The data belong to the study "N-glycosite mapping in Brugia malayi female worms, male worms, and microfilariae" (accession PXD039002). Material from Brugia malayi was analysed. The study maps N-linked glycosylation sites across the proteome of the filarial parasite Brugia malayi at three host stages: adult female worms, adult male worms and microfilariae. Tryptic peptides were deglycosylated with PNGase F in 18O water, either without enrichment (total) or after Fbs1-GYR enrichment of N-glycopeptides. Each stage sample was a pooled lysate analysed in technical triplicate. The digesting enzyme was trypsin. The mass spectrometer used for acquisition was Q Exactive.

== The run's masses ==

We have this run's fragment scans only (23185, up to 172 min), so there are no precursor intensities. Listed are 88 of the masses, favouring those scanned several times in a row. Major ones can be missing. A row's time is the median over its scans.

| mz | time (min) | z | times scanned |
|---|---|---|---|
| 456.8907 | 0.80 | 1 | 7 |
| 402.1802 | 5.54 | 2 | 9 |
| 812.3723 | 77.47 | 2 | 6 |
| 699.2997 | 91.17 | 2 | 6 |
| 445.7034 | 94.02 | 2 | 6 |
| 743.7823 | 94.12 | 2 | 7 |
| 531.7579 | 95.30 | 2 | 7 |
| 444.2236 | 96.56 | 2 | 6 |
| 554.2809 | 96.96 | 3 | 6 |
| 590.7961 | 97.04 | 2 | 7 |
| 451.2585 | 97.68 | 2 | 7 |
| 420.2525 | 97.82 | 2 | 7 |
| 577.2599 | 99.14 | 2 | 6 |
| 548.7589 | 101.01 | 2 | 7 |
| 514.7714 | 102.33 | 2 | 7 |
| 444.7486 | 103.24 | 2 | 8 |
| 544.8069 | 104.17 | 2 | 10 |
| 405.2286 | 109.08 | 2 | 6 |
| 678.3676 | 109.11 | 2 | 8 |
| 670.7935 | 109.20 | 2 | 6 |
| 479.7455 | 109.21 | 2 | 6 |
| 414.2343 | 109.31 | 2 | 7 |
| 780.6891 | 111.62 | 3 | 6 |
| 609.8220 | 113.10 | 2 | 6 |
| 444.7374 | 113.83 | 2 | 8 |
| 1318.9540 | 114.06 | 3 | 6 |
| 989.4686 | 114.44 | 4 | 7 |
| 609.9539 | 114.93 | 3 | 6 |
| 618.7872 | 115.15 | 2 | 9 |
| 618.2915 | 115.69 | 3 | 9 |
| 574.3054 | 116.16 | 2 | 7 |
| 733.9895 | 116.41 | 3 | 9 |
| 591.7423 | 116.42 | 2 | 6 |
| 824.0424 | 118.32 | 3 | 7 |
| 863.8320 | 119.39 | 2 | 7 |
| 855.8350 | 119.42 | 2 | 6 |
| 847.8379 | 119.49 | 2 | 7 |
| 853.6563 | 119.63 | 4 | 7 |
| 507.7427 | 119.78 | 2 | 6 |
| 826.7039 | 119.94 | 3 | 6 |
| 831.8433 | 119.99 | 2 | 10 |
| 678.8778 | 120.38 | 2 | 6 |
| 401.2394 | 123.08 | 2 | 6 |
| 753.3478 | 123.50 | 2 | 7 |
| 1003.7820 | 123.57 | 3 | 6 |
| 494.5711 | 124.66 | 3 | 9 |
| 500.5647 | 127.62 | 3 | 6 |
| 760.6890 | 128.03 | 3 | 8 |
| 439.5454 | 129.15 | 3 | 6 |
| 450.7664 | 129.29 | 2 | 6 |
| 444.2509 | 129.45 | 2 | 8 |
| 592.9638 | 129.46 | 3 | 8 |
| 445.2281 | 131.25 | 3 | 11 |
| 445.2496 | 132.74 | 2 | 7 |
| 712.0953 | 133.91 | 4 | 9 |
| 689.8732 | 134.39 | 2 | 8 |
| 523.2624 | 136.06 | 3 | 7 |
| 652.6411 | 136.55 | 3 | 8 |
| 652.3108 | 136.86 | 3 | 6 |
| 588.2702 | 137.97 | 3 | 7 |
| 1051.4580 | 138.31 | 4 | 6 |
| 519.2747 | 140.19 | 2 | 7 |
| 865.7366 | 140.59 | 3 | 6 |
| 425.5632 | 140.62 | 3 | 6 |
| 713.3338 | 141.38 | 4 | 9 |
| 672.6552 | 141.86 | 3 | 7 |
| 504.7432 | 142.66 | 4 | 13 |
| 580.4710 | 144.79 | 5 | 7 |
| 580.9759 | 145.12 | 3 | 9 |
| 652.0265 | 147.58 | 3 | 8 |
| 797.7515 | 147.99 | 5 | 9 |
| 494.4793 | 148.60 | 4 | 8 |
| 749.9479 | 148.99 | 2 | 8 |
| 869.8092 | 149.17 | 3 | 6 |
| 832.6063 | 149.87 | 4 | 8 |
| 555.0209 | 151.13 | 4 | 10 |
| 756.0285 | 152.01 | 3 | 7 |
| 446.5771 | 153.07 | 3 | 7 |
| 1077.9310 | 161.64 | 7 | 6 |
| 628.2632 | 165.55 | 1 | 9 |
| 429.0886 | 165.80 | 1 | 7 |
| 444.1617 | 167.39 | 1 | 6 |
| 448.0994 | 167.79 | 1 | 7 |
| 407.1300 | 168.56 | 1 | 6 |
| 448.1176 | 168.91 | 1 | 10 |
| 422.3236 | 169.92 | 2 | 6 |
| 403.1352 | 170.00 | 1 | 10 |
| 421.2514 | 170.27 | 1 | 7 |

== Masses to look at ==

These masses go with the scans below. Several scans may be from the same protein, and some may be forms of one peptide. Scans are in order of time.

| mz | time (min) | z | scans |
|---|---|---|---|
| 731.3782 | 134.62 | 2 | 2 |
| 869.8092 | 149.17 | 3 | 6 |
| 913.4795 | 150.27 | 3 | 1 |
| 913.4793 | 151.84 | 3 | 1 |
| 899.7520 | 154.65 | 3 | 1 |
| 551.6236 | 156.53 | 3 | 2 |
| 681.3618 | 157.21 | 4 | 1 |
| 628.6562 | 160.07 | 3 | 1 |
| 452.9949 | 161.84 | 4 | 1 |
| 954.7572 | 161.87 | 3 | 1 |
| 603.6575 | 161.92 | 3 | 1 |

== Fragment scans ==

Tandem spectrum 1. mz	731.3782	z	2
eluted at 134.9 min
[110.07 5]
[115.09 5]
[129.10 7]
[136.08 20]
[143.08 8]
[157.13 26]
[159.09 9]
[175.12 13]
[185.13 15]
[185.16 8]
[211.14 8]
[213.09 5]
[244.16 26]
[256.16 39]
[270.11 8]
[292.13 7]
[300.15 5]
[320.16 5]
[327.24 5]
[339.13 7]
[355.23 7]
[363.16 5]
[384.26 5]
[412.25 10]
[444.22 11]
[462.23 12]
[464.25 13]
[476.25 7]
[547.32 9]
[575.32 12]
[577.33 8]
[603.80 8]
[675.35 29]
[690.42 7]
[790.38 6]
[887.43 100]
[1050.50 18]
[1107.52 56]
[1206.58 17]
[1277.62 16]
Possible identities:
* LADDDELIIGYPK | 98%
Protein: Oxidored_FMN domain-containing protein (Bm7866, A0A4E9ETA3)
Labelled peaks: 129.10 y1-H2O, 136.08 imm(Y), 157.13 a2, 185.13 b2, 244.16 y2, 300.15 b3, 464.25 y4, 577.33 y5, 690.42 y6, 1277.62 y11
Likely also present: AAIVGYPDGSVWAR [z=2] - 143.08 b2, 175.12 y1, 256.16 b3, 355.23 b4, 412.25 b5, 575.32 b6, 675.35 y6, 790.38 y7, 887.43 y8, 1050.50 y9, 1107.52 y10, 1206.58 y11

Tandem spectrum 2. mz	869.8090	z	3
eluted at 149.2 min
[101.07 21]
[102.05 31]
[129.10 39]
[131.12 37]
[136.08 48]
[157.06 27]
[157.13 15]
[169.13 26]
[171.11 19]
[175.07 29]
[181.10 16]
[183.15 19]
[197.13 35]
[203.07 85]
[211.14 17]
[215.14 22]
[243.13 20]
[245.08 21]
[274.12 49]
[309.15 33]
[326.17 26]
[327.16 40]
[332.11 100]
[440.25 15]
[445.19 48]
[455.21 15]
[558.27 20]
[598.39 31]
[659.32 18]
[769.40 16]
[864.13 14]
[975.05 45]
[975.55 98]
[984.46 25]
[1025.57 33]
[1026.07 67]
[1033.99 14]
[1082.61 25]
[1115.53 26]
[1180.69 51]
Possible identities:
* SDELLTPTQITEVPVEEKPIVAAK | 90%
Protein: Bm8240 (Bm8240, A0A1I9G8U9)
Labelled peaks: 101.07 imm(Q), 102.05 imm(E), 129.10 y1-H2O, 175.07 a2, 203.07 b2, 309.15 PTQ-H2O internal, 326.17 EVP internal, 327.16 PTQ internal, 332.11 b3, 440.25 PTQI internal, 445.19 b4, 455.21 PVEE internal, 558.27 b5, 598.39 y6, 659.32 b6, 864.13 precursor-NH3+++, 975.05 y18++, 975.55 y18++ iso1, 1025.57 y19++, 1026.07 y19++ iso1, 1180.69 y11

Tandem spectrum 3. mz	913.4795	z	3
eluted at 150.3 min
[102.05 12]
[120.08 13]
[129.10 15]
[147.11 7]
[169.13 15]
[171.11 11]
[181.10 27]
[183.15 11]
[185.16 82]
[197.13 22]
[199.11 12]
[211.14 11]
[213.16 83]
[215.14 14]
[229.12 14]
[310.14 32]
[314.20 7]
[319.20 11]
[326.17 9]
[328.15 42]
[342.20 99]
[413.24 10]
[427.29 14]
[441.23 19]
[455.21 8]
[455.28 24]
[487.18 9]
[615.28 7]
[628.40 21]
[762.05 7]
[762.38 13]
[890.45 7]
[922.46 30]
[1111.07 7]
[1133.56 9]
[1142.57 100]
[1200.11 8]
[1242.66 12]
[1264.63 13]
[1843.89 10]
Possible identities:
* IVEIPTEIPVEEM[Oxidation]PMEEKPIVTAK | 85%
* none of these | 15%
Protein: Bm8240 (Bm8240, A0A1I9G8U9)
Labelled peaks: 102.05 imm(E), 129.10 y1-H2O, 147.11 y1, 169.13 PV-CO internal, 171.11 PT-CO internal, 181.10 PT-H2O internal, 183.15 IP-CO internal, 185.16 a2, 197.13 PV internal, 199.11 PT internal, 211.14 IP internal, 213.16 b2, 229.12 VE internal, 310.14 PTE-H2O internal, 314.20 a3, 319.20 y3, 326.17 PVE internal, 328.15 PTE internal, 342.20 b3, 427.29 a4, 441.23 EIPT internal, 455.21 PVEE internal, 455.28 b4, 487.18 PMEE internal, 615.28 PMEEK internal, 628.40 y6, 890.45 y16-CH4SO++, 922.46 y16++, 1133.56 y20-H2O++, 1142.57 y20++, 1242.66 y11

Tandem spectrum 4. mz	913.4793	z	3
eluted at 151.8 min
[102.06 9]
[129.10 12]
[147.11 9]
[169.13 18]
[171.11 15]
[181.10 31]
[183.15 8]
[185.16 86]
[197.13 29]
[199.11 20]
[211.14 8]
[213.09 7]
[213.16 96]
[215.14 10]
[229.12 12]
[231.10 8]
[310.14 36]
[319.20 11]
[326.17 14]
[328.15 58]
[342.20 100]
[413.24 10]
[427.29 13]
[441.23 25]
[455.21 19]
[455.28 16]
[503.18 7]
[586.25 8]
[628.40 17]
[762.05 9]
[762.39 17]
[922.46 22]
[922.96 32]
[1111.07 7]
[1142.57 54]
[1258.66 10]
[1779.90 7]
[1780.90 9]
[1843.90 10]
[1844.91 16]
The same precursor as scan 3, but 2 min later. A modification may sit on another residue here, which would move the fragments between the two sites. Shared peaks include scan 3's b2, b3, b4, y1, y3, y6, y16++ and y20++.
Possible identities:
* IVEIPTEIPVEEMPM[Oxidation]EEKPIVTAK | 80%
* IVEIPTEIPVEEM[Oxidation]PMEEKPIVTAK | 10%
Too few site-determining ions to place the modification firmly.
Protein: Bm8240 (Bm8240, A0A1I9G8U9)
Labelled peaks (top candidate): 102.06 imm(E), 129.10 y1-H2O, 147.11 y1, 169.13 PV-CO internal, 171.11 PT-CO internal, 181.10 PT-H2O internal, 183.15 IP-CO internal, 185.16 a2, 197.13 PV internal, 199.11 PT internal, 211.14 IP internal, 213.09 TE-H2O internal, 213.16 b2, 229.12 VE internal, 231.10 TE internal, 310.14 PTE-H2O internal, 319.20 y3, 326.17 PVE internal, 328.15 PTE internal, 342.20 b3, 427.29 a4, 441.23 EIPT internal, 455.21 PVEE internal, 455.28 b4, 503.18 PM[Oxidation]EE internal, 586.25 PVEEM internal, 628.40 y6, 922.46 y16++, 922.96 y16++ iso1, 1142.57 y20++, 1258.66 y11

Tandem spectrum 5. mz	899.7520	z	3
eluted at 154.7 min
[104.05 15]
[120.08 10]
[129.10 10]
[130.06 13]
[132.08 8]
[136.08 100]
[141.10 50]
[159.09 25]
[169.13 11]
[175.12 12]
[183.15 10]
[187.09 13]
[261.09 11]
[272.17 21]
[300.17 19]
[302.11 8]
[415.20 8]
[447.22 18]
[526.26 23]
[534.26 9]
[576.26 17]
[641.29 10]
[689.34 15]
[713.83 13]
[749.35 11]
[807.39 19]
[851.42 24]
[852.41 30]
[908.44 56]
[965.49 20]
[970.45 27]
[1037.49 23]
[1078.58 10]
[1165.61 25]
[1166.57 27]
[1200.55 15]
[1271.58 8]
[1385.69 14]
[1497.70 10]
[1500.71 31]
Possible identities:
* KGETYLDYPVMEAYEGPIDSTYR | 99%
Protein: Bm8240 (Bm8240, A0A1I9G8U9)
Labelled peaks: 104.05 imm(M), 136.08 imm(Y), 175.12 y1, 261.09 ME internal, 526.26 y4, 534.26 b9++, 641.29 y5, 713.83 b12++, 749.35 b13++, 807.39 b7, 851.42 y7, 908.44 y8, 970.45 b8, 1037.49 y9, 1166.57 b10, 1200.55 y10, 1271.58 y11, 1497.70 b13
Likely also present: LWDGYSLLYIEGNEK [z=2] - 300.17 b2, 415.20 b3, 447.22 y4, 576.26 y5, 689.34 y6, 852.41 y7, 965.49 y8, 1078.58 y9, 1165.61 y10, 1385.69 y12, 1500.71 y13

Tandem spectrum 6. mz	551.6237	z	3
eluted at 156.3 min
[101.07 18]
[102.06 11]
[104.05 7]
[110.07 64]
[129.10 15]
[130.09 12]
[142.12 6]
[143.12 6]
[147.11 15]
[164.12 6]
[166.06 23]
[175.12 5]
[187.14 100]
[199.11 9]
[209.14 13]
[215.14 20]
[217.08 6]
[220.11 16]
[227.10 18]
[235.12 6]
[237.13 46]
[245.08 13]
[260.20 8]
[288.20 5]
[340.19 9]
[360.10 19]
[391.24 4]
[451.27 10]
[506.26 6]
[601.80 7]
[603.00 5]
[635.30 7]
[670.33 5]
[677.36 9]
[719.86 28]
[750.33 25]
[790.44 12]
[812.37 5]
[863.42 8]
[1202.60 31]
Possible identities:
* TIVHPELLDEDMLK | 99%
Protein: Oxidored_FMN domain-containing protein (Bm7866, A0A4E9ETA3)
Labelled peaks: 102.06 imm(E), 104.05 imm(M), 110.07 imm(H), 129.10 y1-H2O, 130.09 y1-NH3, 147.11 y1, 187.14 a2, 199.11 PE-CO internal, 209.14 VH-CO internal, 215.14 b2, 217.08 DE-CO internal, 227.10 PE internal, 235.12 HP internal, 237.13 VH internal, 245.08 DE internal, 260.20 y2, 340.19 PEL internal, 360.10 DED internal, 391.24 y3, 451.27 b4, 506.26 y4, 601.80 y10++, 635.30 y5, 670.33 y11++, 677.36 b6, 719.86 y12++, 750.33 y6, 790.44 b7, 863.42 y7, 1202.60 y10

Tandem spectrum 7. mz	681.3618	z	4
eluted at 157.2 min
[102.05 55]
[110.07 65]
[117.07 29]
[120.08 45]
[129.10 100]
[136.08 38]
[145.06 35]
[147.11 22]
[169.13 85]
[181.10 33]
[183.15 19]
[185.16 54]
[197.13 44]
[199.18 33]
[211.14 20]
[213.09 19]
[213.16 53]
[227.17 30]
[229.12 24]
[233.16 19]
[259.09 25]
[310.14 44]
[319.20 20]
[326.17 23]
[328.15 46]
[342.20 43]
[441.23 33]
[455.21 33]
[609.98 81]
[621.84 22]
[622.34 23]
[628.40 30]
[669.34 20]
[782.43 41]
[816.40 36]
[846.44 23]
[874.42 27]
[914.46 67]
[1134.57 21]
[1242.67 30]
Relative to scan 3, this peptide measures about 16.00 Da lighter. The peaks in common include scan 3's b2, b3, y1, y3, y6 and y11. Moved by the same mass, divided by the ion's charge: scan 3's y16++ to 914.46, y20++ to 1134.57.
Possible identities:
* IVEIPTEIPVEEMPMEEKPIVTAK | 90%
Protein: Bm8240 (Bm8240, A0A1I9G8U9)
Labelled peaks: 102.05 imm(E), 129.10 y1-H2O, 147.11 y1, 185.16 a2, 213.16 b2, 310.14 PTE-H2O internal, 319.20 y3, 326.17 PVE internal, 328.15 PTE internal, 342.20 b3, 441.23 EIPT internal, 455.21 PVEE internal, 609.98 y16+++, 621.84 y11++, 622.34 y11++ iso1, 628.40 y6, 782.43 b7, 816.40 y14++, 914.46 y16++, 1134.57 y20++, 1242.67 y11

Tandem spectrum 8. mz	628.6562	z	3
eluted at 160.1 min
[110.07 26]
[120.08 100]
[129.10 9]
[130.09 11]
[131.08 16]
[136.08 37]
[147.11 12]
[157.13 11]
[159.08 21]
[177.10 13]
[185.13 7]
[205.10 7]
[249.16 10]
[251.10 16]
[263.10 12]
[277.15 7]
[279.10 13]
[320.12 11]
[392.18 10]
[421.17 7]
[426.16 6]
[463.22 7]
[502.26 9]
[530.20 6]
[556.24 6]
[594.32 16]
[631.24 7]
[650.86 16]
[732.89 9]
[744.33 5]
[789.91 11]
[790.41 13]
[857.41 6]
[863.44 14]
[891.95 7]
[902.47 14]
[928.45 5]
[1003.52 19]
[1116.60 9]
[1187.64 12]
Possible identities:
* TGFDYIAITGGHYDLIK | 99%
Protein: Oxidored_FMN domain-containing protein (Bm7866, A0A4E9ETA3)
Labelled peaks: 110.07 imm(H), 120.08 imm(F), 129.10 y1-H2O, 130.09 y1-NH3, 131.08 a2, 136.08 imm(Y), 147.11 y1, 157.13 IA-CO internal, 159.08 b2, 177.10 GF-CO internal, 185.13 IA internal, 205.10 GF internal, 249.16 YI-CO internal, 251.10 DY-CO internal, 263.10 FD internal, 277.15 YI internal, 279.10 DY internal, 320.12 GFD internal, 392.18 DYI internal, 421.17 b4, 426.16 FDY internal, 463.22 DYIA internal, 502.26 y9++, 594.32 y11++, 650.86 y12++, 789.91 y14++, 790.41 y14++ iso1, 863.44 y15++, 891.95 y16++, 902.47 y8, 1003.52 y9, 1116.60 y10, 1187.64 y11

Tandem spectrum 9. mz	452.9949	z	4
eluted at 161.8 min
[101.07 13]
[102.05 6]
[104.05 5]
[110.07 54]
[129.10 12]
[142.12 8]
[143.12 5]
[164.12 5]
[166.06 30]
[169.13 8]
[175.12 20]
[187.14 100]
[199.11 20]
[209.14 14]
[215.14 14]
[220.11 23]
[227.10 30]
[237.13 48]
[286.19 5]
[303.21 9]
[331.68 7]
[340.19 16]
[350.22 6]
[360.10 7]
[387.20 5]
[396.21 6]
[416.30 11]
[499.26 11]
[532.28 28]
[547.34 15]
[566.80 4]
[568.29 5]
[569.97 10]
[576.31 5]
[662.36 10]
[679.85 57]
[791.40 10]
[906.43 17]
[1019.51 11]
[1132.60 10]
Against scan 6, this peptide measures about 156.10 Da heavier. Shared peaks include that scan's b2. Shifted by that mass: that scan's y1 to 303.21 (y2 here), y2 to 416.30 (y3 here), y3 to 547.34 (y4 here), y4 to 662.36 (y5 here), y5 to 791.40 (y6 here).
Possible identities:
* TIVHPELLDEDMLKR | 99%
Protein: Oxidored_FMN domain-containing protein (Bm7866, A0A4E9ETA3)
Labelled peaks: 102.05 imm(E), 104.05 imm(M), 110.07 imm(H), 175.12 y1, 187.14 a2, 199.11 PE-CO internal, 209.14 VH-CO internal, 215.14 b2, 227.10 PE internal, 237.13 VH internal, 286.19 y2-NH3, 303.21 y2, 331.68 y5++, 340.19 PEL internal, 350.22 IVH internal, 360.10 DED internal, 387.20 y6-H2O++, 396.21 y6++, 416.30 y3, 499.26 y12+++, 532.28 y13+++, 547.34 y4, 566.80 y9++, 568.29 PELLD internal, 569.97 y14+++, 662.36 y5, 679.85 y11++, 791.40 y6, 906.43 y7, 1019.51 y8, 1132.60 y9

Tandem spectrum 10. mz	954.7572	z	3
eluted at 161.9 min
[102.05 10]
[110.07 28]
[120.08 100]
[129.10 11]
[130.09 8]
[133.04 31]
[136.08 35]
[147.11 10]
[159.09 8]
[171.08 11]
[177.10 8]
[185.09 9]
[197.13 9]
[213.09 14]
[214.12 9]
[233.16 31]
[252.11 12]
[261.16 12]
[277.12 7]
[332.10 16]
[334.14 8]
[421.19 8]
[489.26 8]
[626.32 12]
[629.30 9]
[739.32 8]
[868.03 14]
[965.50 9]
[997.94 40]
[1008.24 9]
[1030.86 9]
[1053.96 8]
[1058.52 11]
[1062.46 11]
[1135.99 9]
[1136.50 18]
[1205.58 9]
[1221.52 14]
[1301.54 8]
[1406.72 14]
Possible identities:
* LFC[Carbamidomethyl]GNFEPDYNNDAFGEFVHNVEK | 90%
Protein: Oxidored_FMN domain-containing protein (Bm7866, A0A4E9ETA3)
Labelled peaks: 102.05 imm(E), 110.07 imm(H), 120.08 imm(F), 129.10 y1-H2O, 130.09 y1-NH3, 133.04 imm(C(cam)), 136.08 imm(Y), 147.11 y1, 185.09 PD-CO internal, 213.09 PD internal, 214.12 NV internal, 233.16 a2, 252.11 HN internal, 261.16 b2, 277.12 FE internal, 332.10 C[Carbamidomethyl]GN internal, 334.14 DAF internal, 421.19 b3, 489.26 y4, 626.32 y5, 739.32 b6, 868.03 y22+++, 997.94 y17++, 1053.96 y18-NH3++, 1058.52 y9, 1062.46 y18++, 1135.99 y19++, 1136.50 y19++ iso1, 1205.58 y10, 1221.52 y21++, 1301.54 y22++

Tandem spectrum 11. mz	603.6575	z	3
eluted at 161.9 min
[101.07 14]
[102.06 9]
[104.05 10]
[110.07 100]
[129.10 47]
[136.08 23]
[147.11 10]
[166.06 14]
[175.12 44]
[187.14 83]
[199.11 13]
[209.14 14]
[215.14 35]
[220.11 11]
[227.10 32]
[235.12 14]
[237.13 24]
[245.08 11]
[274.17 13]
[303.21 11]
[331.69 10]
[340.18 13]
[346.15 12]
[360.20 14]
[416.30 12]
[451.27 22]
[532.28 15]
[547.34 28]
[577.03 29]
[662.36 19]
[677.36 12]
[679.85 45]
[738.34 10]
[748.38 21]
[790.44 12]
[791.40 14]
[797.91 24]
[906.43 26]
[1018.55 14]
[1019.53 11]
Same neutral mass as scan 9, in a different charge state and at about the same time. Recurring here: scan 9's y4, y5, y5++, y6, y7, y8, y11++ and y13+++.
Possible identities:
* TIVHPELLDEDMLKR | 99%
Protein: Oxidored_FMN domain-containing protein (Bm7866, A0A4E9ETA3)
Labelled peaks: 102.06 imm(E), 104.05 imm(M), 110.07 imm(H), 175.12 y1, 187.14 a2, 199.11 PE-CO internal, 209.14 VH-CO internal, 215.14 b2, 227.10 PE internal, 235.12 HP internal, 237.13 VH internal, 245.08 DE internal, 274.17 y4++, 303.21 y2, 331.69 y5++, 340.18 PEL internal, 416.30 y3, 451.27 b4, 532.28 y13+++, 547.34 y4, 662.36 y5, 677.36 b6, 679.85 y11++, 748.38 y12++, 790.44 b7, 791.40 y6, 797.91 y13++, 906.43 y7, 1018.55 b9, 1019.53 y8

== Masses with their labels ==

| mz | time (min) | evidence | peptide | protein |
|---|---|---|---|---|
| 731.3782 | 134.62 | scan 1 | LADDDELIIGYPK | Oxidored_FMN domain-containing protein (A0A4E9ETA3) |
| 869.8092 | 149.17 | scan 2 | SDELLTPTQITEVPVEEKPIVAAK | Bm8240 (A0A1I9G8U9) |
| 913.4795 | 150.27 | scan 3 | IVEIPTEIPVEEM[Oxidation]PMEEKPIVTAK | Bm8240 (A0A1I9G8U9) |
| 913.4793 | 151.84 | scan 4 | IVEIPTEIPVEEMPM[Oxidation]EEKPIVTAK (site uncertain) | Bm8240 (A0A1I9G8U9) |
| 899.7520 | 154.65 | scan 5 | KGETYLDYPVMEAYEGPIDSTYR | Bm8240 (A0A1I9G8U9) |
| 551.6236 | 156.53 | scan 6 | TIVHPELLDEDMLK | Oxidored_FMN domain-containing protein (A0A4E9ETA3) |
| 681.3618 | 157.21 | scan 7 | IVEIPTEIPVEEMPMEEKPIVTAK | Bm8240 (A0A1I9G8U9) |
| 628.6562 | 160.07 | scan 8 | TGFDYIAITGGHYDLIK | Oxidored_FMN domain-containing protein (A0A4E9ETA3) |
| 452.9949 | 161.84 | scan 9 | TIVHPELLDEDMLKR | Oxidored_FMN domain-containing protein (A0A4E9ETA3) |
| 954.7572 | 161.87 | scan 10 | LFC[Carbamidomethyl]GNFEPDYNNDAFGEFVHNVEK | Oxidored_FMN domain-containing protein (A0A4E9ETA3) |
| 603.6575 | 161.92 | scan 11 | TIVHPELLDEDMLKR | Oxidored_FMN domain-containing protein (A0A4E9ETA3) |

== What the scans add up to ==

- Scans 1, 6, 8, 9, 10 and 11: 5 peptides of Oxidored_FMN domain-containing protein (Bm7866, A0A4E9ETA3). These scans cover residues 249-289 and 422-449 of its 1158 residues.
- Scans 2, 3, 4, 5 and 7: 3 peptides of Bm8240 (Bm8240, A0A1I9G8U9). These scans cover residues 73-96, 226-249 and 257-279 of its 790 residues.